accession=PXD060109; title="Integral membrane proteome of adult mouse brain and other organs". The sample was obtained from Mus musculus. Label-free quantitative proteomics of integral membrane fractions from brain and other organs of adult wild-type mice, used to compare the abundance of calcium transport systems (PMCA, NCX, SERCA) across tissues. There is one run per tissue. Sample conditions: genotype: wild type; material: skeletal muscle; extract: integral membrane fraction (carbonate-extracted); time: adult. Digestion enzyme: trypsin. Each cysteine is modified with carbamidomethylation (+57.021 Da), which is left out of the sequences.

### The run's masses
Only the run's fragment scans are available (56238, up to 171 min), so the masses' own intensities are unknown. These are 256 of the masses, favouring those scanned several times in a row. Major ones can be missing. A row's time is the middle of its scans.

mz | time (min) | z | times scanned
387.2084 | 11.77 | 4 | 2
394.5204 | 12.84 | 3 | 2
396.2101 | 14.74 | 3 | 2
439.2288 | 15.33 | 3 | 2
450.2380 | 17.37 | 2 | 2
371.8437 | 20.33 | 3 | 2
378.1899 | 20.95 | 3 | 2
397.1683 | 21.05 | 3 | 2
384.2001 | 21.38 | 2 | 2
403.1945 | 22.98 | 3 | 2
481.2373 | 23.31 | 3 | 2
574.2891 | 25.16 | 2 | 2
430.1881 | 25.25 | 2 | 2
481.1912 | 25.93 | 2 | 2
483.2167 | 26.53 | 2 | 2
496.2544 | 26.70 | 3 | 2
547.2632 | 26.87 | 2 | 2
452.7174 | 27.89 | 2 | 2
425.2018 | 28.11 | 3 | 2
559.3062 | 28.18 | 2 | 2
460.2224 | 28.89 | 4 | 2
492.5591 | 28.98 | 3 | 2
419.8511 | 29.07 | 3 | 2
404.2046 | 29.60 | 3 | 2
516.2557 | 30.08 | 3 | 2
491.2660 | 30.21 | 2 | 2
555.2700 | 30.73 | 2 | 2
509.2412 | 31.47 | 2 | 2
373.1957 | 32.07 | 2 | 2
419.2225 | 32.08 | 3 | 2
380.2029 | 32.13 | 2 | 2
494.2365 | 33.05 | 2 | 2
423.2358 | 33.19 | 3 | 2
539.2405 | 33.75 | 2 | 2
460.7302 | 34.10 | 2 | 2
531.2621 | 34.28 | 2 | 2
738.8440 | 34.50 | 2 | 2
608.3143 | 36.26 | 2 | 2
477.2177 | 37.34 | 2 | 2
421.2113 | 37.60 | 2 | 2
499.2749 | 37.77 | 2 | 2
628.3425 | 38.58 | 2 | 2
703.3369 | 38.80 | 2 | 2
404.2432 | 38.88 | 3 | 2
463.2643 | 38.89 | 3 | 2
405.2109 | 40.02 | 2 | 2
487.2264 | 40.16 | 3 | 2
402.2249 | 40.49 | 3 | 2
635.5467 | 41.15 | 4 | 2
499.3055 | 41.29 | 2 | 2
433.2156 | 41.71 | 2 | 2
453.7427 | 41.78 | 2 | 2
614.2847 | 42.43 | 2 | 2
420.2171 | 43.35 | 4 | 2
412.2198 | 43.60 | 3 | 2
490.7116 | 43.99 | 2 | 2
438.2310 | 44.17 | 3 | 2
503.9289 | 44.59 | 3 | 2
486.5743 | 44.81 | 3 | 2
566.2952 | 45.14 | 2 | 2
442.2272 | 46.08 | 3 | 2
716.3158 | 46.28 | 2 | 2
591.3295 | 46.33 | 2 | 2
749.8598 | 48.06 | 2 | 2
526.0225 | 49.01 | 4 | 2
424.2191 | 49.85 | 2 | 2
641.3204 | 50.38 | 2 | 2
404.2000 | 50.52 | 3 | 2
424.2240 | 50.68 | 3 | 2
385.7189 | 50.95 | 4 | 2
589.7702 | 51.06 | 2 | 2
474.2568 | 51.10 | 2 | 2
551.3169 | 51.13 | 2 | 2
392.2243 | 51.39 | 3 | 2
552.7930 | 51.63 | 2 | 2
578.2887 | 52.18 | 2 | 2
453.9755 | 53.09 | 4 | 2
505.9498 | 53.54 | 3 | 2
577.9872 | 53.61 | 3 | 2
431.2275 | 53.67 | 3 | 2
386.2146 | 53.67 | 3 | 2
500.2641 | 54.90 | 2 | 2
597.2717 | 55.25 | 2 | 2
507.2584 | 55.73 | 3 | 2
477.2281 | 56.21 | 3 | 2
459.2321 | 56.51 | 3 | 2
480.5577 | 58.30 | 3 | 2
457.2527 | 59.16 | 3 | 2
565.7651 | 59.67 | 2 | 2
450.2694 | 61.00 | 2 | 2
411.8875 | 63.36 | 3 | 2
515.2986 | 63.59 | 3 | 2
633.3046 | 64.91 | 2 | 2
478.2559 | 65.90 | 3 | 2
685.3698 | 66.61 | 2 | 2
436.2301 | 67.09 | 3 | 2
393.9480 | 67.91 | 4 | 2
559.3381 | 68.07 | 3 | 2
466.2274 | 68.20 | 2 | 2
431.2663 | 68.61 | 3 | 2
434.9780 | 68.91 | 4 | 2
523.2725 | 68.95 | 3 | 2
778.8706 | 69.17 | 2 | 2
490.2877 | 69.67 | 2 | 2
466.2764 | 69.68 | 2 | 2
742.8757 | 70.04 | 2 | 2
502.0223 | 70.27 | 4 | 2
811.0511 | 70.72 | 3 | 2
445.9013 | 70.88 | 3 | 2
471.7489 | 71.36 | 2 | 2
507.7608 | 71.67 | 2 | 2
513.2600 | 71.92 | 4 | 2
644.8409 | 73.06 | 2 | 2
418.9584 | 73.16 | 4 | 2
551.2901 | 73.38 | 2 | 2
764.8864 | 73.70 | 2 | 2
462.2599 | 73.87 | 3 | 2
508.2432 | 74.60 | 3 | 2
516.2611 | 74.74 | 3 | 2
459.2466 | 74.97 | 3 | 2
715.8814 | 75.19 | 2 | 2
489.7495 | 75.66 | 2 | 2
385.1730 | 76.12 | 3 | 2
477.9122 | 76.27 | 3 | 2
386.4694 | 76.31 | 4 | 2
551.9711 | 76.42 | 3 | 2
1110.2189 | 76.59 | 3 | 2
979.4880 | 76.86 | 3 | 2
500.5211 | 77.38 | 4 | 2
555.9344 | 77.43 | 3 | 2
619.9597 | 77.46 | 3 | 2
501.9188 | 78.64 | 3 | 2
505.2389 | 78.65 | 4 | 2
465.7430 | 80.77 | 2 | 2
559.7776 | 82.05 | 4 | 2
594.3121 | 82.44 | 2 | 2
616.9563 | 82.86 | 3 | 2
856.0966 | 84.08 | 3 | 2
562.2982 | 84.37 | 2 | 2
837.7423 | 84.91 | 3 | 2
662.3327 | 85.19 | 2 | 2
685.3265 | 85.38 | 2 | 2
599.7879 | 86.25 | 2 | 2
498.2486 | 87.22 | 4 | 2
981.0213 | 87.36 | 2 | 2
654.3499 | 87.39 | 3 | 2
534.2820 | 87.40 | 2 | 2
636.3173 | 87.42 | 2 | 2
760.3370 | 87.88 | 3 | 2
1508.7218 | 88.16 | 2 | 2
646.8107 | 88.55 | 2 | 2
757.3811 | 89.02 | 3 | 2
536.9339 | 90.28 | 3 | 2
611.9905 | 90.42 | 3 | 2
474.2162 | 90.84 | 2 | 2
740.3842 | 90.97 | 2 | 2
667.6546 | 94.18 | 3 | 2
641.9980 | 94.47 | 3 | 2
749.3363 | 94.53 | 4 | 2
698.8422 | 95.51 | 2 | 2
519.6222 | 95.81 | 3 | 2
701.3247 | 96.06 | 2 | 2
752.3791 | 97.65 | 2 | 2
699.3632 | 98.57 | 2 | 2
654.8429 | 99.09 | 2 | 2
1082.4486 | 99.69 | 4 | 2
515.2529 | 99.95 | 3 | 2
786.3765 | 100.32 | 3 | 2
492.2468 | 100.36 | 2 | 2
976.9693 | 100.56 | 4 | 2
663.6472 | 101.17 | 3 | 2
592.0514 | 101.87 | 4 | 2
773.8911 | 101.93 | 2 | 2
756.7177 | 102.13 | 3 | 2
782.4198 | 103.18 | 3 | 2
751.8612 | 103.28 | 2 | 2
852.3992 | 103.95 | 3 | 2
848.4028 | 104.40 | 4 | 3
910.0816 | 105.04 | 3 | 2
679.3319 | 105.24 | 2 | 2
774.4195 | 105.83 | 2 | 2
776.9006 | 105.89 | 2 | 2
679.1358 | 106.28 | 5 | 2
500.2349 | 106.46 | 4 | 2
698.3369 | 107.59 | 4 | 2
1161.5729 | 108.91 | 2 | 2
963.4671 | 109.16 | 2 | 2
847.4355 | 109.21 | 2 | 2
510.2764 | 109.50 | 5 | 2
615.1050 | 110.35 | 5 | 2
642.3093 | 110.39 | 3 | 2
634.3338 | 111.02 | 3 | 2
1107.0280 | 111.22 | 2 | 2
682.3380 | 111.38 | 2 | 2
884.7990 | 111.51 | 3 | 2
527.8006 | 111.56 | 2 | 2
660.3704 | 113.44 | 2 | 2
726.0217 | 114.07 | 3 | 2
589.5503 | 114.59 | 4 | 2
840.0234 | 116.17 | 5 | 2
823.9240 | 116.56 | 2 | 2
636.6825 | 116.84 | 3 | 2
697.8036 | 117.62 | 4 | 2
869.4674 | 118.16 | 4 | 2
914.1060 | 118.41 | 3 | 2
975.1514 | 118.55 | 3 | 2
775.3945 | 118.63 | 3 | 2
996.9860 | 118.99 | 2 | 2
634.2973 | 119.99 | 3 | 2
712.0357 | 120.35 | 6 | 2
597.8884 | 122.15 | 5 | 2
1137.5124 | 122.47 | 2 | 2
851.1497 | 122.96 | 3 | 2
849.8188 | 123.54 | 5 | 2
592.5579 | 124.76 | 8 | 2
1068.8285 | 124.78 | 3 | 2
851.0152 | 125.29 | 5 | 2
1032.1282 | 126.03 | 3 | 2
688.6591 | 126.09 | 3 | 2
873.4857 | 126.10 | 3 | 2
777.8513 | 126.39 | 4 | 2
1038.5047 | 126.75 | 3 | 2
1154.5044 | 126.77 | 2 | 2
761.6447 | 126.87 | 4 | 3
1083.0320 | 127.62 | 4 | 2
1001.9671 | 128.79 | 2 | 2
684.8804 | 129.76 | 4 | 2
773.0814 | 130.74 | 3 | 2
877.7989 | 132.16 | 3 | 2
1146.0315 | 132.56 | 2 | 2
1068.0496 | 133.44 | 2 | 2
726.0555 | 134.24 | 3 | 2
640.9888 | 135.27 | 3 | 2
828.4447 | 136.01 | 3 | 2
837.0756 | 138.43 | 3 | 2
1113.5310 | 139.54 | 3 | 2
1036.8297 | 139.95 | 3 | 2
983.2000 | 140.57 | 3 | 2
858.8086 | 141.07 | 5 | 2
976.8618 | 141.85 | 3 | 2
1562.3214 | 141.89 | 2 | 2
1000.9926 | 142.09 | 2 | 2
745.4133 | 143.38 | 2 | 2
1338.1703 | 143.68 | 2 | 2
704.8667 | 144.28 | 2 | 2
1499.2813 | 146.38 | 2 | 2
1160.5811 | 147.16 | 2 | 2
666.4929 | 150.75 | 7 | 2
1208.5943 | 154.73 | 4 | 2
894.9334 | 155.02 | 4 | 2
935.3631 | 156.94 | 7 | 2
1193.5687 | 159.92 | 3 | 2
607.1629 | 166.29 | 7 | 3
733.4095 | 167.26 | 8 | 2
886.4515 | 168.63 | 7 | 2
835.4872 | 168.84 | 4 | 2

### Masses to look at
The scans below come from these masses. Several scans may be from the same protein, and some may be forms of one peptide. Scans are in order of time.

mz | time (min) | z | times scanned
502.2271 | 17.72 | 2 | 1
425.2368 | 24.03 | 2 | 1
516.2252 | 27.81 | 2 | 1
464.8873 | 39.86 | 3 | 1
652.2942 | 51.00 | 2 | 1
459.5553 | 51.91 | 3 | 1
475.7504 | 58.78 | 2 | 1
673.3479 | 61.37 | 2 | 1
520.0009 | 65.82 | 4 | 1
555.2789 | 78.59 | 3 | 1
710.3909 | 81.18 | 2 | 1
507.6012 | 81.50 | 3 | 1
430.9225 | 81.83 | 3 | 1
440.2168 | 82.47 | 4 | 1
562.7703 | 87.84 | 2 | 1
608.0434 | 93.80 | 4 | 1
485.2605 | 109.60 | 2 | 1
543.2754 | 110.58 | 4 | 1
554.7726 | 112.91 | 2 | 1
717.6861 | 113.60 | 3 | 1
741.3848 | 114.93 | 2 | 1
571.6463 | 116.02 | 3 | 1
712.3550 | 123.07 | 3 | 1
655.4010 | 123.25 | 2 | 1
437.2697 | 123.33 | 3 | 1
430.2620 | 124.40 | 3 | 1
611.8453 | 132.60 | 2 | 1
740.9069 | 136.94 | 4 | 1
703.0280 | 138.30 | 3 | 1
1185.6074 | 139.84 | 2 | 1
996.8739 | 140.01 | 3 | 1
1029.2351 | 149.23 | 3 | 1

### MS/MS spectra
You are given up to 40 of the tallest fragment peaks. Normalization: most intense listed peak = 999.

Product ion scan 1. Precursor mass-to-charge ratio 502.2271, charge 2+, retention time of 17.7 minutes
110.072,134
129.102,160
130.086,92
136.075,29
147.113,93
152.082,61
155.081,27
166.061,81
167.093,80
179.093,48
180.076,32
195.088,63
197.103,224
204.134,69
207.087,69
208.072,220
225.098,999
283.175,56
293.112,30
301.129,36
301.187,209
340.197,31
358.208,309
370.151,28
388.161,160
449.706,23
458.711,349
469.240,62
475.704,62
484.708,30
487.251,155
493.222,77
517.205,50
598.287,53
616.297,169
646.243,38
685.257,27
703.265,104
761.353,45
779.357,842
Likeliest peptide: SHYEEGPGK (prob. 0.99)
Source protein: Cytochrome c oxidase subunit 7C, mitochondrial (Cox7c, P17665)
Peak assignments:
- b2+, 225.098
- y7+, 779.357
- y8++, 458.711
- y4+, 358.208
- a2+, 197.103
- y3+, 301.187
- y6+, 616.297
- b3+, 388.161
- y1-H2O+, 129.102
- y5+, 487.251
- imm(H), 110.072
- b6+, 703.265
- y1+, 147.113
- y1-NH3+, 130.086
- p-H2O++, 493.222
- y2+, 204.134
- b2-H2O+, 207.087
- y5-H2O+, 469.240
- y3-H2O+, 283.175
- y6-H2O+, 598.287
- b4+, 517.205
- y7-H2O+, 761.353
- b5+, 646.243
- int HY, 301.129
- y4-H2O+, 340.197
- int YE, 293.112
- imm(Y), 136.075
- b3-H2O+, 370.151
- int GP, 155.081
- b6-H2O+, 685.257
- y8-H2O++, 449.706

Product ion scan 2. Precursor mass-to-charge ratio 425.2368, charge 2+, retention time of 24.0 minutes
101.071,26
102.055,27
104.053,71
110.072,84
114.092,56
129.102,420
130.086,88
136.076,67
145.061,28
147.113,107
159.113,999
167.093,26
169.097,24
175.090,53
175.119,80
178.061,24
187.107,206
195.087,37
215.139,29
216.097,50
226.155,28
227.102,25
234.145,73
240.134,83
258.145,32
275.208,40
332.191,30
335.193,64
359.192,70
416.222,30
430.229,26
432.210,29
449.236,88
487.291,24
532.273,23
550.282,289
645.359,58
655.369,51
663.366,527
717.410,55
Likeliest peptide: SVITNTSK (prob. 0.99)
Source protein: Dimethylaniline monooxygenase [N-oxide-forming] 2 (Fmo2, Q8K2I3)
Peak assignments:
- a2+, 159.113
- y6+, 663.366
- y1-H2O+, 129.102
- y5+, 550.282
- b2+, 187.107
- y1+, 147.113
- y1-NH3+, 130.086
- y4+, 449.236
- y2+, 234.145
- y3+, 335.193
- y6-H2O+, 645.359
- int TN, 216.097
- y4-NH3+, 432.210
- int IT, 215.139
- int ITNT, 430.229
- b2-H2O+, 169.097
- y5-H2O+, 532.273

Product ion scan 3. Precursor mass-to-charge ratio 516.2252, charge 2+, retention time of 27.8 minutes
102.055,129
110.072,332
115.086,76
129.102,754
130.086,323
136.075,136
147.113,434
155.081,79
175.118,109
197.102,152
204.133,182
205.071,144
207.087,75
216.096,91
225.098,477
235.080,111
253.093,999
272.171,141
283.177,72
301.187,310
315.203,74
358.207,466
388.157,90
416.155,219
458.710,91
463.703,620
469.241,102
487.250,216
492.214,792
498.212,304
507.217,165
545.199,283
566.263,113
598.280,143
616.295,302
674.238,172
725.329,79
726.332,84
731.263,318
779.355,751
Relative to scan 1, this peptide measures about 28.00 Da heavier. Recurring here: that scan's y1+, y2+, y3+, y4+, y5+, y6+, y7+ and y8++. Moved by the same mass: scan 1's b2+ to 253.093, b3+ to 416.155, b4+ to 545.199, b5+ to 674.238, b6+ to 731.263.
Likeliest peptide: [+27.9949]-SHYEEGPGK (prob. 0.85)
Source protein: Cytochrome c oxidase subunit 7C, mitochondrial (Cox7c, P17665)
Peak assignments:
- b2+, 253.093
- y1-H2O+, 129.102
- y7+, 779.355
- a2+, 225.098
- y4+, 358.207
- y1+, 147.113
- imm(H), 110.072
- y1-NH3+, 130.086
- b6+, 731.263
- y3+, 301.187
- y6+, 616.295
- b4+, 545.199
- b3+, 416.155
- y5+, 487.250
- y2+, 204.133
- b5+, 674.238
- p-H2O++, 507.217
- y6-H2O+, 598.280
- imm(Y), 136.075
- imm(E), 102.055
- b2-H2O+, 235.080
- y5-H2O+, 469.241
- y8++, 458.710
- a3+, 388.157
- int GP, 155.081
- y3-H2O+, 283.177

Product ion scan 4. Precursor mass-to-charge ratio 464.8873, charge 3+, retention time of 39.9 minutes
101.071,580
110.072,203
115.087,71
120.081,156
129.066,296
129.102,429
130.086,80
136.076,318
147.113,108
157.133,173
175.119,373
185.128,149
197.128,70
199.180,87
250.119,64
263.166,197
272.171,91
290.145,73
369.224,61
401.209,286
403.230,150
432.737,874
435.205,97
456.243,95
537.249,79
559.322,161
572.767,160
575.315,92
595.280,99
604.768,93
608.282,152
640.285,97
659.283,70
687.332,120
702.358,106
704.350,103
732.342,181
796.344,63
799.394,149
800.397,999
Likeliest peptide: IAAFGHHSYSM[+15.9949]R (prob. 0.99)
Source protein: Long-chain fatty acid transport protein 1 (Slc27a1, Q60714)
Peak assignments:
- y1+, 175.119
- imm(Y), 136.076
- imm(H), 110.072
- y6-CH4SO+, 732.342
- a2+, 157.133
- y10-CH4SO++, 572.767
- imm(F), 120.081
- y11-CH4SO++, 608.282
- b4+, 403.230
- b2+, 185.128
- y5-CH4SO+, 595.280
- y11++, 640.285
- y10++, 604.768
- y5+, 659.283
- y6+, 796.344

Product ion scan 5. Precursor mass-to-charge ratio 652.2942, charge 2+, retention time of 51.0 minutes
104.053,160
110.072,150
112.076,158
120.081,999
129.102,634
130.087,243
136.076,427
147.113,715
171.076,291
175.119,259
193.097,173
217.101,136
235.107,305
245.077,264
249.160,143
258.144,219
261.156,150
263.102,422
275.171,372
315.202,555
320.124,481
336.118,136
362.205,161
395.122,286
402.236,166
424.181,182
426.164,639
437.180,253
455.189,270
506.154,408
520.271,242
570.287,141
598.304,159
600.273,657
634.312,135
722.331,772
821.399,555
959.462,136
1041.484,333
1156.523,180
Likeliest peptide: FDGYVSDSATNK (prob. 0.99)
Source protein: Long-chain fatty acid transport protein 1 (Slc27a1, Q60714)
Peak assignments:
- imm(F), 120.081
- y7+, 722.331
- y1+, 147.113
- y1-H2O+, 129.102
- y8+, 821.399
- b3+, 320.124
- imm(Y), 136.076
- b2+, 263.102
- y10+, 1041.484
- a2+, 235.107
- y1-NH3+, 130.087
- y5+, 520.271
- y3+, 362.205
- y2+, 261.156
- int DGY, 336.118

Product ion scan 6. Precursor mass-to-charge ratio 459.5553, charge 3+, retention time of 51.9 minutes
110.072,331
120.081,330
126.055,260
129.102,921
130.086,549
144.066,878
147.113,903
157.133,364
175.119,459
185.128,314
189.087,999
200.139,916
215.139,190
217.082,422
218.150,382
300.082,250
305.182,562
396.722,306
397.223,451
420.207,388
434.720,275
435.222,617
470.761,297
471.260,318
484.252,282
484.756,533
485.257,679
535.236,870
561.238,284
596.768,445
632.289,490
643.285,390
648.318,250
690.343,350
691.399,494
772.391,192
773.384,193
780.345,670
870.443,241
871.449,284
Compared with scan 4, this peptide measures about 16.00 Da lighter. Shared peaks include scan 4's b2+ and y1+. Moved by the same mass, divided by the ion's charge: that scan's y5+ to 643.285, y6+ to 780.345, y10++ to 596.768, y11++ to 632.289.
Likeliest peptide: IAAFGHHSYSMR (prob. 0.90)
Source protein: Long-chain fatty acid transport protein 1 (Slc27a1, Q60714)
Peak assignments:
- y6+, 780.345
- y11++, 632.289
- y1+, 175.119
- y10++, 596.768
- y5+, 643.285
- a2+, 157.133
- imm(H), 110.072
- imm(F), 120.081
- b2+, 185.128
Probable co-eluting peptide: DTPPKREEMVLDDSAK (4+), giving y1+ 147.113, b2+ 217.082, y2+ 218.150, y3+ 305.182, y4+ 420.207, y5+ 535.236, y6+ 648.318

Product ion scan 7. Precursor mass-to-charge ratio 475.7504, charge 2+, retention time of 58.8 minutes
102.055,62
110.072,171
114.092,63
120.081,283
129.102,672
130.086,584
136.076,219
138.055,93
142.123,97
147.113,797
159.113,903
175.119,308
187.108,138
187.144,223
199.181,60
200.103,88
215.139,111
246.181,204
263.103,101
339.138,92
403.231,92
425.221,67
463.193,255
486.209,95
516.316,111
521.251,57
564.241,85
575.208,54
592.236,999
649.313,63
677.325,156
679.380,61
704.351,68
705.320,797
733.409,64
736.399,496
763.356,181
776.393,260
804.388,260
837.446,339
Likeliest peptide: [+27.9949]-RYDEIVK (prob. 0.80)
Source protein: Elongation factor 1-alpha 2 (Eef1a2, P62631), if the peptide is right
Peak assignments:
- b4+, 592.236
- y1+, 147.113
- b5+, 705.320
- y1-H2O+, 129.102
- y1-NH3+, 130.086
- b6+, 804.388
- a6+, 776.393
- b3+, 463.193
- imm(Y), 136.076
- y2+, 246.181
- a5+, 677.325
- a4+, 564.241
- imm(E), 102.055
- b4-NH3+, 575.208

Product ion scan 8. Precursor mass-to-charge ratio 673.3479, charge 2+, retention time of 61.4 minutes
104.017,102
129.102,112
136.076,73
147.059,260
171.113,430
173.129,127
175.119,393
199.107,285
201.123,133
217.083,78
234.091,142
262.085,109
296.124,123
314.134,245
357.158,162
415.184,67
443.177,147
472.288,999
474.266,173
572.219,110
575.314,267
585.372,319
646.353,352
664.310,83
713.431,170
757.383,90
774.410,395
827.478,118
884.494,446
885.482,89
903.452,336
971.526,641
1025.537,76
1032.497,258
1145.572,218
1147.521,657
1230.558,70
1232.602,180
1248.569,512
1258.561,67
Likeliest peptide: ISCGSQQIPVTR (prob. 0.99)
Source protein: Mas-related G-protein coupled receptor member B3 (Mrgprb3, Q91ZC1)
Peak assignments:
- y4+, 472.288
- y1+, 175.119
- y5+, 585.372
- y10+, 1145.572
- y11+, 1232.602
- y6+, 713.431
- b2+, 201.123
- a2+, 173.129

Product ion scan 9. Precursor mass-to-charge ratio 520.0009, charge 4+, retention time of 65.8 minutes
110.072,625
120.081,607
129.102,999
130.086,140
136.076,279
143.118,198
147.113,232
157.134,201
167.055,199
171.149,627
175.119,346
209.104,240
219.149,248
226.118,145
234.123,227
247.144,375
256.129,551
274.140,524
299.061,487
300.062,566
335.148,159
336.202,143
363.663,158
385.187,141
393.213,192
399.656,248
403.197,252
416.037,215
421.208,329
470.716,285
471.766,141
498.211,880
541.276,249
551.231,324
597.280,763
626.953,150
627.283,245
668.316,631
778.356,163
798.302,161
Likeliest peptide: unidentified

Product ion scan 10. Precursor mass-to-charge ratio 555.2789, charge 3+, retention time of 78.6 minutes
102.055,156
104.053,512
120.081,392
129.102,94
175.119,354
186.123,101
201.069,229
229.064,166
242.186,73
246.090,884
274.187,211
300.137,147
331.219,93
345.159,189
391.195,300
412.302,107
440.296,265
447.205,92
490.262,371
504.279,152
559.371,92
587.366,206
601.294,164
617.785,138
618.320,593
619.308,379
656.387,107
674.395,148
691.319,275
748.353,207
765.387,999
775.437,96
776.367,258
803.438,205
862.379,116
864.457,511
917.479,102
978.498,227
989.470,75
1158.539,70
Likeliest peptide: none found
Part of the spectrum fits: MNVFNTEVR (2+), giving y1+ 175.119, b2+ 246.090, y2+ 274.187, b3+ 345.159, y4+ 504.279, y5+ 618.320, y6+ 765.387, y7+ 864.457, y8+ 978.498

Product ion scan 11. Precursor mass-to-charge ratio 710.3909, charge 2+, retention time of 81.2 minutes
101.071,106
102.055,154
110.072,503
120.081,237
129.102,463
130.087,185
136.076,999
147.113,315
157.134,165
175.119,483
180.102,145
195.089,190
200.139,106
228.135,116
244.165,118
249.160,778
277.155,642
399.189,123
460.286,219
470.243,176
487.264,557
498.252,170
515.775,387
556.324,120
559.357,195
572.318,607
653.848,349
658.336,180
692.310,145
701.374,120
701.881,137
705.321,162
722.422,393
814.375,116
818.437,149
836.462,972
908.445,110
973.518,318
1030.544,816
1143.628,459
Likeliest peptide: LYLGHNYVTAIR (prob. 0.99)
Source protein: Serotransferrin (Tf, Q921I1)
Peak assignments:
- imm(Y), 136.076
- y7+, 836.462
- y9+, 1030.544
- a2+, 249.160
- b2+, 277.155
- y10++, 572.318
- y8++, 487.264
- imm(H), 110.072
- y1+, 175.119
- y10+, 1143.628
- y6+, 722.422
- y9++, 515.775
- y11++, 653.848
- y8+, 973.518
- y4+, 460.286
- y5+, 559.357
- int GH, 195.089
- p-NH3++, 701.881

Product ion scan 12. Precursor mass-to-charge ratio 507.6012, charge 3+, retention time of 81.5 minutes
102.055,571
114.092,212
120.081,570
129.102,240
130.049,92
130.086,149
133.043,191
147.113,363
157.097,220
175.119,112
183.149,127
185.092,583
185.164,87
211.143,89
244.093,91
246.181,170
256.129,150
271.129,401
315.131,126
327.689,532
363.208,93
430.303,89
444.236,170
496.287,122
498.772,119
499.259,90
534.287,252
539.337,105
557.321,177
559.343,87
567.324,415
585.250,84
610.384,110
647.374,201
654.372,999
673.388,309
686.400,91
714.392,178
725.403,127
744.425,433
Likeliest peptide: REPLAFCLGTSAAK (prob. 0.90)
Source protein: Long-chain fatty acid transport protein 1 (Slc27a1, Q60714)
Peak assignments:
- imm(E), 102.055
- imm(F), 120.081
- b5+, 567.324
- y1+, 147.113
- y6+, 534.287
- y1-H2O+, 129.102
- y7+, 647.374
- imm(C(cam)), 133.043
- b6+, 714.392
- y1-NH3+, 130.086
- b4+, 496.287
- a6+, 686.400

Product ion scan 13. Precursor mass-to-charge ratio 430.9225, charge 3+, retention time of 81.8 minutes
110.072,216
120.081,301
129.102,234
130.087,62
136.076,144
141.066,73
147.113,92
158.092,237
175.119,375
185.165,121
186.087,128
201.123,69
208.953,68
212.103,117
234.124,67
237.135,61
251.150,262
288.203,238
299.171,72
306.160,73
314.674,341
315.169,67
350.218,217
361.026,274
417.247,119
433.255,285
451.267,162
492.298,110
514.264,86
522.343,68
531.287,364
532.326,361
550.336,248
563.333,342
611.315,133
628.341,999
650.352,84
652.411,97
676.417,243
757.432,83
Likeliest peptide: LHVTVLPNELR (prob. 0.99)
Source protein: Sialoadhesin (Siglec1, Q62230)
Peak assignments:
- y5+, 628.341
- y1+, 175.119
- y4+, 531.287
- b5-H2O+, 532.326
- y5++, 314.674
- b4-H2O+, 433.255
- b2+, 251.150
- b5+, 550.336
- y2+, 288.203
- y1-NH3+, 158.092
- b3+, 350.218
- imm(H), 110.072
- b4+, 451.267
- y5-NH3+, 611.315
- y3+, 417.247
- int PN, 212.103
- y4-NH3+, 514.264
- y5-NH3++, 306.160
- int VT, 201.123
- a5+, 522.343
- int HV, 237.135

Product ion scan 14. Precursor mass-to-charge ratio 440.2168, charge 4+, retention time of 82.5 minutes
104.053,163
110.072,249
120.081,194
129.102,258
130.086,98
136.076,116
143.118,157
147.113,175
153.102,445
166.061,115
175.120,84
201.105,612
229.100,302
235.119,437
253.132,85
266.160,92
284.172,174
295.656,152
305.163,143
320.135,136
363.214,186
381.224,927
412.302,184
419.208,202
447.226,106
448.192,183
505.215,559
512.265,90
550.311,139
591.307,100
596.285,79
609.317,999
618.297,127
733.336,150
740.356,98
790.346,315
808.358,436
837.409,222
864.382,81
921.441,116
Likeliest peptide: EAHQGLDGLPMPMPHK (prob. 0.99)
Source protein: Very-long-chain enoyl-CoA reductase (Tecr, A0A5F8MQC8)
Peak assignments:
- y5+, 609.317
- y3+, 381.224
- int PM-CO, 201.105
- b5-H2O+, 505.215
- int PH, 235.119
- b8+, 808.358
- b8-H2O+, 790.346
- int PM, 229.100
- y1-H2O+, 129.102
- imm(H), 110.072
- y7+, 837.409
- y7++, 419.208
- y3-H2O+, 363.214
- b4-H2O+, 448.192
- y1+, 147.113
- y2+, 284.172
- imm(M), 104.053
- y5++, 305.163
- b3-H2O+, 320.135
- b6-H2O+, 618.297
- b9+, 921.441
- y6+, 740.356
- y1-NH3+, 130.086
- y2-H2O+, 266.160
- y4+, 512.265

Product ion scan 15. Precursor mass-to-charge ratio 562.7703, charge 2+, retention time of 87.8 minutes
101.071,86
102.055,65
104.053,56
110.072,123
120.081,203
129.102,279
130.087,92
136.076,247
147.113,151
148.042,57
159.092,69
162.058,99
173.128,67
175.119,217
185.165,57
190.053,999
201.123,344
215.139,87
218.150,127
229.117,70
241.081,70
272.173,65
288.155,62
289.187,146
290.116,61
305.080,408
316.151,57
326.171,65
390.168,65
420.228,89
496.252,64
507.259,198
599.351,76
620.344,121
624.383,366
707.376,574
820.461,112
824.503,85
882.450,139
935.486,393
Likeliest peptide: [+42.0106]-M[+15.9949]DISLSMAAK (prob. 0.99)
Source protein: Very-long-chain enoyl-CoA reductase (Tecr, A0A5F8MQC8)
Peak assignments:
- b1+, 190.053
- y7+, 707.376
- b2+, 305.080
- y9+, 935.486
- y2-NH3+, 201.123
- y1-H2O+, 129.102
- y5+, 507.259
- y1+, 147.113
- y3+, 289.187
- y2+, 218.150
- y6+, 620.344
- y8+, 820.461
- a1+, 162.058
- y1-NH3+, 130.087
- y4+, 420.228
- int DI, 229.117
- b2-CH4SO+, 241.081
- a3+, 390.168
- int SLS, 288.155
- int SMA, 290.116
- int DIS, 316.151
- imm(M), 104.053

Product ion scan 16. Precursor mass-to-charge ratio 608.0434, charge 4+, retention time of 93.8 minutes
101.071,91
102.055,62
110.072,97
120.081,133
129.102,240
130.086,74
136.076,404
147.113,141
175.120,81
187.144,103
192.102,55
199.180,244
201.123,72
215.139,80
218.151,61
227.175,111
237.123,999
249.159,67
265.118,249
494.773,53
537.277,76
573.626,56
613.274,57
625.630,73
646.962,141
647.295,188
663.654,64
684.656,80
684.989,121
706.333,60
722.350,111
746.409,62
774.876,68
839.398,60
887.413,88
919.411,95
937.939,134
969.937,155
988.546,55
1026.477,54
Likeliest peptide: TYILTCEHDVLRDDGIM[+15.9949]YAK (prob. 0.90)
Source protein: Neutral cholesterol ester hydrolase 1 (Nceh1, Q8BLF1)
Peak assignments:
- a2+, 237.123
- imm(Y), 136.076
- b2+, 265.118
- int IL-CO, 199.180
- y1-H2O+, 129.102
- y16+++ isotope, 647.295
- y16++, 969.937
- y1+, 147.113
- y16+++, 646.962
- y16-CH4SO++, 937.939
- y17+++ isotope, 684.989
- y18+++, 722.350
- int IL, 227.175
- int LT-CO, 187.144
- imm(H), 110.072
- y15++, 919.411
- y15-CH4SO++, 887.413
- y17+++, 684.656
- int LT, 215.139
- y1-NH3+, 130.086
- y2-NH3+, 201.123
- y13++, 774.876
- imm(E), 102.055
- y2+, 218.151
- y14++, 839.398
- y15+++, 613.274
- y17++, 1026.477

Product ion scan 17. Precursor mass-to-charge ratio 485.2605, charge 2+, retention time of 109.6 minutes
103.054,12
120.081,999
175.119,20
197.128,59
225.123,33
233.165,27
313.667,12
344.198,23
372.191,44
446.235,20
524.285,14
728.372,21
Likeliest peptide: QLAPNK[+27.9949]DR (prob. 0.40)
Source protein: Fer-1-like protein 5 (Fer1l5, P0DM40), if the peptide is right
Peak assignments:
- b2-NH3+, 225.123
- y6+, 728.372
- y3+, 446.235
- y1+, 175.119
- b5+, 524.285

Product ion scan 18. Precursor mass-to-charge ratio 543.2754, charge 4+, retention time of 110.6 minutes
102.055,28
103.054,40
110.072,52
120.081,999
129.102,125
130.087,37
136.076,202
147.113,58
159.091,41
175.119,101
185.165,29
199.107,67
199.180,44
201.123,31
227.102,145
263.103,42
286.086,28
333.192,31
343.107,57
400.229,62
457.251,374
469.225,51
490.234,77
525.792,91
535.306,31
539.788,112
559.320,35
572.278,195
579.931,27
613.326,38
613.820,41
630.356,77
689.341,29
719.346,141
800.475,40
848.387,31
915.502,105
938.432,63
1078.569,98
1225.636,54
Likeliest peptide: ILHSHLVDYFPEFDGPQR (prob. 0.99)
Source protein: Guanine nucleotide-binding protein subunit alpha-11 (Gna11, P21278)
Peak assignments:
- imm(F), 120.081
- y4+, 457.251
- imm(Y), 136.076
- y5+, 572.278
- int PE, 227.102
- y6+, 719.346
- b9++, 539.788
- b8+, 915.502
- y1+, 175.119
- b9+, 1078.569
- int PE-CO, 199.107
- y3+, 400.229
- b10+, 1225.636
- imm(H), 110.072
- a2+, 199.180
- int FD, 263.103
- b7+, 800.475
- b10++, 613.326
- y7+, 848.387
- imm(E), 102.055

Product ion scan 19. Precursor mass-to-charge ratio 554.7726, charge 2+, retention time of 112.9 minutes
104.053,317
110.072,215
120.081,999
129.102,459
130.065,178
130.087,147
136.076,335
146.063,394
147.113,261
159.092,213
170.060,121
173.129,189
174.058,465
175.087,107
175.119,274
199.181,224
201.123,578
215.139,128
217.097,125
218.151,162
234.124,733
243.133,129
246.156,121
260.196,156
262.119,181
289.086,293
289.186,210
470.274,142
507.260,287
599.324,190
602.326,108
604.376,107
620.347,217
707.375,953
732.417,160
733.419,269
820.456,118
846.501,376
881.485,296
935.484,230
Compared with scan 15, the neutral mass is about 16.00 Da lighter. The peaks in common include scan 15's y1+, y2+, y3+, y5+, y6+, y7+, y8+ and y9+. Shifted by that mass: that scan's b1+ to 174.058, b2+ to 289.086.
Likeliest peptide: [+42.0106]-MDISLSMAAK (prob. 0.99)
Source protein: Very-long-chain enoyl-CoA reductase (Tecr, A0A5F8MQC8)
Peak assignments:
- y7+, 707.375
- y2-NH3+, 201.123
- b1+, 174.058
- y1-H2O+, 129.102
- a1+, 146.063
- imm(M), 104.053
- b2+, 289.086
- y5+, 507.260
- y1+, 147.113
- y9+, 935.484
- y6+, 620.347
- y3+, 289.186
- y2+, 218.151
- y1-NH3+, 130.087
- y8+, 820.456
- y6-H2O+, 602.326

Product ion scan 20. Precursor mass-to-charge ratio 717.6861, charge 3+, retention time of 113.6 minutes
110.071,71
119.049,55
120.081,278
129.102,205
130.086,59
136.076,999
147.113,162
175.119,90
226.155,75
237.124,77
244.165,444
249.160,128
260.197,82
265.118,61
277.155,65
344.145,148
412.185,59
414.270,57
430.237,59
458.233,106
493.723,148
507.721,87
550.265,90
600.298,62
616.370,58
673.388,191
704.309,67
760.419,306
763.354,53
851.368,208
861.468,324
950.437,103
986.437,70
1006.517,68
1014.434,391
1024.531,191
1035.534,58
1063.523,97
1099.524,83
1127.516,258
Likeliest peptide: GM[+15.9949]DDRLFYIYTSGTTGLPK (prob. 0.99)
Source protein: Long-chain fatty acid transport protein 1 (Slc27a1, Q60714)
Peak assignments:
- imm(Y), 136.076
- y2+, 244.165
- b8+, 1014.434
- y9+, 861.468
- y8+, 760.419
- imm(F), 120.081
- b9+, 1127.516
- b7+, 851.368
- y1-H2O+, 129.102
- y10+, 1024.531
- y7+, 673.388
- y1+, 147.113
- b6-NH3++, 344.145
- y5-H2O++, 249.160
- b8-CH4SO+, 950.437
- b9-CH4SO+, 1063.523
- b8++, 507.721
- a9+, 1099.524
- int YT-CO, 237.124
- y2-H2O+, 226.155
- a8+, 986.437
- y10-H2O+, 1006.517
- b6+, 704.309
- int YI, 277.155
- int YT, 265.118
- y1-NH3+, 130.086
- y6+, 616.370
- y4+, 414.270

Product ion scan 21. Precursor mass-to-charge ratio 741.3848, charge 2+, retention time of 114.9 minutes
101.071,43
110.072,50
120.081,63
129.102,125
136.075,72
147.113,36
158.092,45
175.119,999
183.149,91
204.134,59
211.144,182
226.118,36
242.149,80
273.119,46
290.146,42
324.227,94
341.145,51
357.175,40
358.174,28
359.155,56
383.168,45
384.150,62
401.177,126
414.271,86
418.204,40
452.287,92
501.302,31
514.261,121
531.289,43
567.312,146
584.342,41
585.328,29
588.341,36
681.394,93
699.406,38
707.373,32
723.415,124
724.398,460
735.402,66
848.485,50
Likeliest peptide: [+27.9949]-SKDFQLFSSPLGK (prob. 0.35)
Source protein: Serotransferrin (Tf, Q921I1), if the peptide is right
Peak assignments:
- y1-H2O+, 129.102
- y4+, 414.271
- y7+, 735.402
- imm(F), 120.081
- y2+, 204.134
- b3+, 359.155
- b3-H2O+, 341.145
- y8+, 848.485
- imm(Q), 101.071
- b2-H2O+, 226.118
- y1+, 147.113
- y5+, 501.302

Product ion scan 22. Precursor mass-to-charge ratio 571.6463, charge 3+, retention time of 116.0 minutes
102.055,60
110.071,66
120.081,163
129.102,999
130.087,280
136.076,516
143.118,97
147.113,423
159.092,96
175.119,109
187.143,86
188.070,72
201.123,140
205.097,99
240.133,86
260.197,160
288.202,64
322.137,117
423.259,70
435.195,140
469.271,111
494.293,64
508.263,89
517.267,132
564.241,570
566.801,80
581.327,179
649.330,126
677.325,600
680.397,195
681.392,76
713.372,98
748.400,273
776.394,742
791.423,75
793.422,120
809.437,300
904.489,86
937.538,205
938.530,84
Likeliest peptide: RYDEIVKEVSAYIK (prob. 0.99)
Source protein: Elongation factor 1-alpha 2 (Eef1a2, P62631)
Peak assignments:
- y1-H2O+, 129.102
- b6+, 776.394
- b5+, 677.325
- b4+, 564.241
- imm(Y), 136.076
- y1+, 147.113
- y7+, 809.437
- y1-NH3+, 130.087
- a6+, 748.400
- y8+, 937.538
- y6+, 680.397
- y5+, 581.327
- y2+, 260.197
- b3+, 435.195
- b8++, 517.267
- a5+, 649.330
- int SAY, 322.137
- y8++, 469.271
- b8-H2O++, 508.263
- b7+, 904.489
- b9++, 566.801
- y7-H2O+, 791.423
- y3+, 423.259
- y4+, 494.293
- imm(E), 102.055

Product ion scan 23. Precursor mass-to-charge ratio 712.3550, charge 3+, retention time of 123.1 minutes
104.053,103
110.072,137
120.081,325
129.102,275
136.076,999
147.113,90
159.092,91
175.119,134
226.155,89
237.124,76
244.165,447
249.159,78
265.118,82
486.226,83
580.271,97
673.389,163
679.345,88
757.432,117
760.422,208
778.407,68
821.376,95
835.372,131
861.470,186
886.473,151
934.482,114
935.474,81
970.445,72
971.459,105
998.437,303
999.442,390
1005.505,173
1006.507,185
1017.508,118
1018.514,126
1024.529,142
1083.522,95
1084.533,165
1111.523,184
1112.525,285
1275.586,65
Against scan 20, this peptide measures about 15.99 Da lighter. Shared peaks include scan 20's y1+, y2+, y7+, y8+, y9+ and y10+. Moved by the same mass: that scan's b7+ to 835.372, b8+ to 998.437, b9+ to 1111.523.
Likeliest peptide: GMDDRLFYIYTSGTTGLPK (prob. 0.90)
Source protein: Long-chain fatty acid transport protein 1 (Slc27a1, Q60714)
Peak assignments:
- imm(Y), 136.076
- y2+, 244.165
- imm(F), 120.081
- b8+, 998.437
- y1-H2O+, 129.102
- y8+, 760.422
- y9+, 861.470
- y10-H2O+, 1006.507
- b9+, 1111.523
- y7+, 673.389
- y10+, 1024.529
- b7+, 835.372
- imm(M), 104.053
- a9+, 1083.522
- y1+, 147.113
- y2-H2O+, 226.155
- int YT, 265.118
- y5-H2O++, 249.159
- int YT-CO, 237.124
- a8+, 970.445

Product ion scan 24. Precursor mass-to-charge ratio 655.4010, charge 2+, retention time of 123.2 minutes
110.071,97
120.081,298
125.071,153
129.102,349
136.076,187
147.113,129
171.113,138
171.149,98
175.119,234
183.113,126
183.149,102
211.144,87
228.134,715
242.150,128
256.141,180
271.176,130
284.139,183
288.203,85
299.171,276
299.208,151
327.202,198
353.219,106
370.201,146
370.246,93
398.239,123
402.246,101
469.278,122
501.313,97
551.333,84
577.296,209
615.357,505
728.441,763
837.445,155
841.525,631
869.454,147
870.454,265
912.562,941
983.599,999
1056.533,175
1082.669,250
Likeliest peptide: AGVVAALLNVNLR (prob. 0.99)
Source protein: Long-chain fatty acid transport protein 1 (Slc27a1, Q60714)
Peak assignments:
- y9+, 983.599
- y8+, 912.562
- y6+, 728.441
- b3+, 228.134
- y7+, 841.525
- y5+, 615.357
- y10+, 1082.669
- y1+, 175.119
- b4+, 327.202
- a4+, 299.208
- int VA, 171.113
- y2-NH3+, 271.176
- int VAA, 242.150
- b5+, 398.239
- b6+, 469.278
- y3+, 402.246
- y4+, 501.313
- a5+, 370.246
- y2+, 288.203

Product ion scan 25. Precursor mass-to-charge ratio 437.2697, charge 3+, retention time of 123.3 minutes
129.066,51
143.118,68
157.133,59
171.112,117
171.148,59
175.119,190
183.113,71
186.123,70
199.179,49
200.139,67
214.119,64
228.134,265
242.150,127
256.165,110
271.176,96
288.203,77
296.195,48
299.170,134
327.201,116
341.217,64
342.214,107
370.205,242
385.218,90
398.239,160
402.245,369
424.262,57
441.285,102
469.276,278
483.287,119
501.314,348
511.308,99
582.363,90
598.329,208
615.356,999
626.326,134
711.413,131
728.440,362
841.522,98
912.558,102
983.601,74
Same neutral mass as scan 24, in a different charge state and at about the same time. The peaks in common include scan 24's y2+, y3+, y4+, y5+, y6+, y7+, y8+ and y9+.
Likeliest peptide: AGVVAALLNVNLR (prob. 0.99)
Source protein: Long-chain fatty acid transport protein 1 (Slc27a1, Q60714)
Peak assignments:
- y5+, 615.356
- y3+, 402.245
- y6+, 728.440
- y4+, 501.314
- b6+, 469.276
- b3+, 228.134
- y5-NH3+, 598.329
- y1+, 175.119
- b5+, 398.239
- y6-NH3+, 711.413
- int VAA, 242.150
- int VA, 171.112
- b4+, 327.201
- int GVV, 256.165
- y8+, 912.558
- a6+, 441.285
- y7+, 841.522
- y2-NH3+, 271.176
- y3-NH3+, 385.218
- b7+, 582.363
- y2+, 288.203
- y9+, 983.601
- int NV-CO, 186.123
- int VA-CO, 143.118
- a3+, 200.139
- int NV, 214.119
- int LLN, 341.217
- b2+, 129.066

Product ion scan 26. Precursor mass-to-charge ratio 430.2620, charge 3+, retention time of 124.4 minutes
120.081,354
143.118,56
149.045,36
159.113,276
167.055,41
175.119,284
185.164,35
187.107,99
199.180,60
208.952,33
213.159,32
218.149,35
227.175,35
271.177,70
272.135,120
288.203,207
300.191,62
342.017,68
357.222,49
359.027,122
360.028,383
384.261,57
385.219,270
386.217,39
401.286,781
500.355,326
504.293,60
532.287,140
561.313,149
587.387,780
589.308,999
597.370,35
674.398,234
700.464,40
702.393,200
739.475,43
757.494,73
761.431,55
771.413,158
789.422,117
Likeliest peptide: RDLFGLSVLIR (prob. 0.99)
Source protein: Long-chain fatty acid transport protein 1 (Slc27a1, Q60714)
Peak assignments:
- b5+, 589.308
- y3+, 401.286
- y5+, 587.387
- imm(F), 120.081
- y4+, 500.355
- y1+, 175.119
- int SV-CO, 159.113
- b3+, 385.219
- a6+, 674.398
- y2+, 288.203
- b6+, 702.393
- b7-H2O+, 771.413
- a5+, 561.313
- b4+, 532.287
- b2+, 272.135
- b7+, 789.422
- int SV, 187.107
- y7+, 757.494
- y2-NH3+, 271.177
- int LSV, 300.191
- a4+, 504.293
- int LI-CO, 199.180
- y3-NH3+, 384.261
- a7+, 761.431
- a3+, 357.222
- y7-H2O+, 739.475
- y6+, 700.464
- int LI, 227.175
- int VL-CO, 185.164
- int VL, 213.159

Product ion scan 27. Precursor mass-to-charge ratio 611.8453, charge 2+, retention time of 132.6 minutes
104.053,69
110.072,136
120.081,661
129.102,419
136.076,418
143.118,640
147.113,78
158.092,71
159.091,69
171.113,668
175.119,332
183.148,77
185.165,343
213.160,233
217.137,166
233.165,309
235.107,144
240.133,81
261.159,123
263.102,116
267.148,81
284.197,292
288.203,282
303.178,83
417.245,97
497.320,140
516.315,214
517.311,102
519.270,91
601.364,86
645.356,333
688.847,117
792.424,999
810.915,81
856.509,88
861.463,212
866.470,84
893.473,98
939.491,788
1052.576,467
Likeliest peptide: AVLFFEVEIR (prob. 0.99)
Source protein: Very-long-chain enoyl-CoA reductase (Tecr, A0A5F8MQC8)
Peak assignments:
- y6+, 792.424
- y7+, 939.491
- b2+, 171.113
- imm(F), 120.081
- a2+, 143.118
- y8+, 1052.576
- int VL-CO, 185.165
- y5+, 645.356
- y1+, 175.119
- int LF-CO, 233.165
- b3+, 284.197
- y2+, 288.203
- int VL, 213.160
- y4+, 516.315
- int LF, 261.159
- y3+, 417.245
- y1-NH3+, 158.092

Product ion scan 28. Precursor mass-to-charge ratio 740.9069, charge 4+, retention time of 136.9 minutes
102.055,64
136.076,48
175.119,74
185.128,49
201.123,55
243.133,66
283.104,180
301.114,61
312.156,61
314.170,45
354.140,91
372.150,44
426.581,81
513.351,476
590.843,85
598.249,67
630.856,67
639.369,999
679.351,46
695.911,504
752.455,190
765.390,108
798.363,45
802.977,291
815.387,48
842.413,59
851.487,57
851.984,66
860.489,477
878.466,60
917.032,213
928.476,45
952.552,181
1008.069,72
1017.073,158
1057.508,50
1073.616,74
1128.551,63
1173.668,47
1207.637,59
Likeliest peptide: EGNASGVSLLEALDTILPPTRPTDKPLR (prob. 0.99)
Source protein: Elongation factor 1-alpha 2 (Eef1a2, P62631)
Peak assignments:
- y11++, 639.369
- y12++, 695.911
- y15++, 860.489
- y4+, 513.351
- y14++, 802.977
- y16++, 917.032
- y13++, 752.455
- y17++, 952.552
- b3-H2O+, 283.104
- y18++, 1017.073
- b4-H2O+, 354.140
- y10++, 590.843
- y11+++, 426.581
- y1+, 175.119
- y19++, 1073.616
- y18-H2O++, 1008.069
- y11-NH3++, 630.856
- b7-NH3+, 598.249
- y15-NH3++, 851.984
- int LE, 243.133
- a1+, 102.055
- b12+, 1128.551
- b3+, 301.114
- y15-H2O++, 851.487
- int SL, 201.123
- b11+, 1057.508
- int AL, 185.128
- b9+, 815.387
- y21++, 1173.668
- b9-NH3+, 798.363
- int LEA, 314.170
- b10+, 928.476
- b4+, 372.150

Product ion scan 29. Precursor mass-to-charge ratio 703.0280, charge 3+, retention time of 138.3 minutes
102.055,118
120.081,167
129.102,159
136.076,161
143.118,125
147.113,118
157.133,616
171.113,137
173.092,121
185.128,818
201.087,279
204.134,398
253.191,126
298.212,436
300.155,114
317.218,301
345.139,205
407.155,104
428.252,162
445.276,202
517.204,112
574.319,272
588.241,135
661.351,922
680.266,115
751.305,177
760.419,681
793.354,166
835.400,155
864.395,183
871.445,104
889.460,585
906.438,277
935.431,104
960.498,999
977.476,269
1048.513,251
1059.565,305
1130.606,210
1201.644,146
Likeliest peptide: ALIYGGEMAAAVAEVSEQLGK (prob. 0.99)
Source protein: Long-chain fatty acid transport protein 1 (Slc27a1, Q60714)
Peak assignments:
- y9+, 960.498
- y6+, 661.351
- b2+, 185.128
- y7+, 760.419
- a2+, 157.133
- y8+, 889.460
- b3+, 298.212
- y2+, 204.134
- y10+, 1059.565
- y3+, 317.218
- int AE, 201.087
- b9+, 906.438
- y5+, 574.319
- b10+, 977.476
- b11+, 1048.513
- y11+, 1130.606
- int SEQ, 345.139
- y4+, 445.276
- y4-NH3+, 428.252
- imm(Y), 136.076
- y1-H2O+, 129.102
- b8+, 835.400
- y12+, 1201.644
- int AV, 171.113
- int AV-CO, 143.118
- int AE-CO, 173.092
- imm(E), 102.055
- y1+, 147.113
- int VAE, 300.155
- int YGGE, 407.155
- y8-H2O+, 871.445

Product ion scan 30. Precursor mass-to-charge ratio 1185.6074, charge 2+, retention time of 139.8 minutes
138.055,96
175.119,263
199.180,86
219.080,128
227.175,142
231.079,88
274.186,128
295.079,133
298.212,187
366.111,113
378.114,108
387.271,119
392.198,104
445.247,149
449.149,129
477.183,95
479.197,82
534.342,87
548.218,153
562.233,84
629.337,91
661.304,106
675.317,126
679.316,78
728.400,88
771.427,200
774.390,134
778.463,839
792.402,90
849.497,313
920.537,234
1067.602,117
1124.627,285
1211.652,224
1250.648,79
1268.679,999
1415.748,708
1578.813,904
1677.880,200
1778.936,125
Likeliest peptide: LLAM[+15.9949]M[+15.9949]TVYFGSGFAAPFFIVR (prob. 0.99)
Source protein: Cytochrome c oxidase subunit 7C, mitochondrial (Cox7c, P17665)
Peak assignments:
- y12+, 1268.679
- y14+, 1578.813
- y6+, 778.463
- y13+, 1415.748
- y7+, 849.497
- y10+, 1124.627
- y1+, 175.119
- y8+, 920.537
- y11+, 1211.652
- y15+, 1677.880
- b3+, 298.212
- b4+, 445.247
- b2+, 227.175
- b7-H2O+, 774.390
- int M[+15.9949]M[+15.9949], 295.079
- y2+, 274.186
- int AM[+15.9949], 219.080
- b6-H2O+, 675.317
- y16+, 1778.936
- y3+, 387.271
- y9+, 1067.602
- int PFF, 392.198
- b6-CH4SO+, 629.337
- b7+, 792.402
- b7-CH4SO+, 728.400
- y4+, 534.342
- a2+, 199.180
- int LAM[+15.9949]M[+15.9949], 479.197

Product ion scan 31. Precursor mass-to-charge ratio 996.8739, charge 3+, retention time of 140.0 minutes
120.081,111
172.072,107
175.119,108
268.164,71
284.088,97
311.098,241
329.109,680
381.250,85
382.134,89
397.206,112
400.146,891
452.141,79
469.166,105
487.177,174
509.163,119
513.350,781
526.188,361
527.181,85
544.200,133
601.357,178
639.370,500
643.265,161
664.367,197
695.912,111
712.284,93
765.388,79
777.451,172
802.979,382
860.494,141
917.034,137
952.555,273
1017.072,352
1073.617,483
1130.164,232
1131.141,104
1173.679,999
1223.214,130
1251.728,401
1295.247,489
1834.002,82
Against scan 28, this peptide measures about 28.00 Da heavier. The peaks in common include scan 28's y12++, y14++, y15++, y16++, y17++, y18++, y19++ and y21++. Moved by the same mass: scan 28's b3+ to 329.109, b4+ to 400.146.
Likeliest peptide: [+27.9949]-EGNASGVSLLEALDTILPPTRPTDKPLR (prob. 0.90)
Source protein: Elongation factor 1-alpha 2 (Eef1a2, P62631)
Peak assignments:
- y21++, 1173.679
- b4+, 400.146
- y4+, 513.350
- b3+, 329.109
- y11++, 639.370
- y24++, 1295.247
- y19++, 1073.617
- y23++, 1251.728
- y14++, 802.979
- b6-H2O+, 526.188
- y18++, 1017.072
- y17++, 952.555
- b3-H2O+, 311.098
- y20++, 1130.164
- b5+, 487.177
- b7+, 643.265
- y15++, 860.494
- y16++, 917.034
- b6+, 544.200
- y22++, 1223.214
- y12++, 695.912
- y1+, 175.119
- int GN, 172.072
- b5-H2O+, 469.166
- b8-H2O+, 712.284
- b4-H2O+, 382.134
- b6-NH3+, 527.181

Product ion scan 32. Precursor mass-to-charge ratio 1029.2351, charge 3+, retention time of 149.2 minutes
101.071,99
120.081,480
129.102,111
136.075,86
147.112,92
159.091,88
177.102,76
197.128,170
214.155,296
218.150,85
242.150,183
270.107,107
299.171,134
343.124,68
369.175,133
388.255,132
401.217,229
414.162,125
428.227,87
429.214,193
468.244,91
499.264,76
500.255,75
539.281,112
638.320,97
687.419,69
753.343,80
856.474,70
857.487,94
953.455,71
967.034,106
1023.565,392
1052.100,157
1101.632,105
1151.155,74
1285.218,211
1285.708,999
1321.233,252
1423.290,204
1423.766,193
Likeliest peptide: QLGFAPGDVVAVFLEGRPEFVGLWLGLAK (prob. 0.90)
Source protein: Long-chain fatty acid transport protein 1 (Slc27a1, Q60714)
Peak assignments:
- imm(F), 120.081
- p-NH3+++, 1023.565
- a2+, 214.155
- y24++, 1285.218
- b4-NH3+, 429.214
- b2+, 242.150
- b3+, 299.171
- int PGDV, 369.175
- y4+, 388.255
- int PGDVVA, 539.281
- y1-H2O+, 129.102
- int PGD, 270.107
- a1+, 101.071
- y1+, 147.112
- int PGDVV, 468.244
- imm(W), 159.091
- b4-H2O+, 428.227
- y2+, 218.150
- b5-H2O+, 499.264
- b5-NH3+, 500.255
- y6+, 687.419

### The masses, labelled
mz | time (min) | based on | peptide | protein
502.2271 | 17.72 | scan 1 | SHYEEGPGK | Cox7c
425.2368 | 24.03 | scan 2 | SVITNTSK | Fmo2
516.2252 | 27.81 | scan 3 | [+27.9949]-SHYEEGPGK | Cox7c
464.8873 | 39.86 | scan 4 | IAAFGHHSYSM[+15.9949]R | Slc27a1
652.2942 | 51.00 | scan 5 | FDGYVSDSATNK | Slc27a1
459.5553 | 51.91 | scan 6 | IAAFGHHSYSMR | Slc27a1
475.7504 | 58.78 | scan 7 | [+27.9949]-RYDEIVK (uncertain) | Eef1a2, if the peptide is right
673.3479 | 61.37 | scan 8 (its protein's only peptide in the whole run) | ISCGSQQIPVTR | Mrgprb3 (rests on one peptide)
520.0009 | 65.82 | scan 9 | not assigned | -
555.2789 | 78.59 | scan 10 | not assigned | -
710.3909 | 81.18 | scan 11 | LYLGHNYVTAIR | Tf
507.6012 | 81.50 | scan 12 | REPLAFCLGTSAAK | Slc27a1
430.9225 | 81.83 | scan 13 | LHVTVLPNELR | Siglec1
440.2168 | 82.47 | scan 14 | EAHQGLDGLPMPMPHK | Tecr
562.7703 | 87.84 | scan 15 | [+42.0106]-M[+15.9949]DISLSMAAK | Tecr
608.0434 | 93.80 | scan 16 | TYILTCEHDVLRDDGIM[+15.9949]YAK | Nceh1
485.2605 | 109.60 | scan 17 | QLAPNK[+27.9949]DR (only a guess) | Fer1l5, if the peptide is right
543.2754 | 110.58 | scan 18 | ILHSHLVDYFPEFDGPQR | Gna11
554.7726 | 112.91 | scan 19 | [+42.0106]-MDISLSMAAK | Tecr
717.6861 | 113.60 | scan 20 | GM[+15.9949]DDRLFYIYTSGTTGLPK | Slc27a1
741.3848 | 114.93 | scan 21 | [+27.9949]-SKDFQLFSSPLGK (only a guess) | Tf, if the peptide is right
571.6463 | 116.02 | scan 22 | RYDEIVKEVSAYIK | Eef1a2
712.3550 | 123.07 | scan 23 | GMDDRLFYIYTSGTTGLPK | Slc27a1
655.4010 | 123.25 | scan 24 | AGVVAALLNVNLR | Slc27a1
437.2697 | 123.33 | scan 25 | AGVVAALLNVNLR | Slc27a1
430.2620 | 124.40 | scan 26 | RDLFGLSVLIR | Slc27a1
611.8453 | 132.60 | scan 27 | AVLFFEVEIR | Tecr
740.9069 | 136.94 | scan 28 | EGNASGVSLLEALDTILPPTRPTDKPLR | Eef1a2
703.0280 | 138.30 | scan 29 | ALIYGGEMAAAVAEVSEQLGK | Slc27a1
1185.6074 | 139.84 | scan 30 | LLAM[+15.9949]M[+15.9949]TVYFGSGFAAPFFIVR | Cox7c
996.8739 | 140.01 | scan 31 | [+27.9949]-EGNASGVSLLEALDTILPPTRPTDKPLR | Eef1a2
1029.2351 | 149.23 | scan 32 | QLGFAPGDVVAVFLEGRPEFVGLWLGLAK | Slc27a1

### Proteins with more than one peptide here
- Scans 1, 3 and 30: 2 peptides of Cytochrome c oxidase subunit 7C, mitochondrial (Cox7c, P17665). These scans cover residues 17-25 and 37-57 of its 63 residues.
- Scans 4, 5, 6, 12, 20, 23, 24, 25, 26, 29 and 32: 8 peptides of Long-chain fatty acid transport protein 1 (Slc27a1, Q60714). These scans cover residues 53-63, 122-198, 239-257, 269-280 and 463-474 of its 646 residues.
- Scans 14, 15, 19 and 27: 3 peptides of Very-long-chain enoyl-CoA reductase (Tecr, A0A5F8MQC8). These scans cover residues 1-26 and 34-43 of its 342 residues.
- Scans 22, 28 and 31: 2 peptides of Elongation factor 1-alpha 2 (Eef1a2, P62631). These scans cover residues 166-179 and 220-247 of its 463 residues. Scan 7 may belong here too.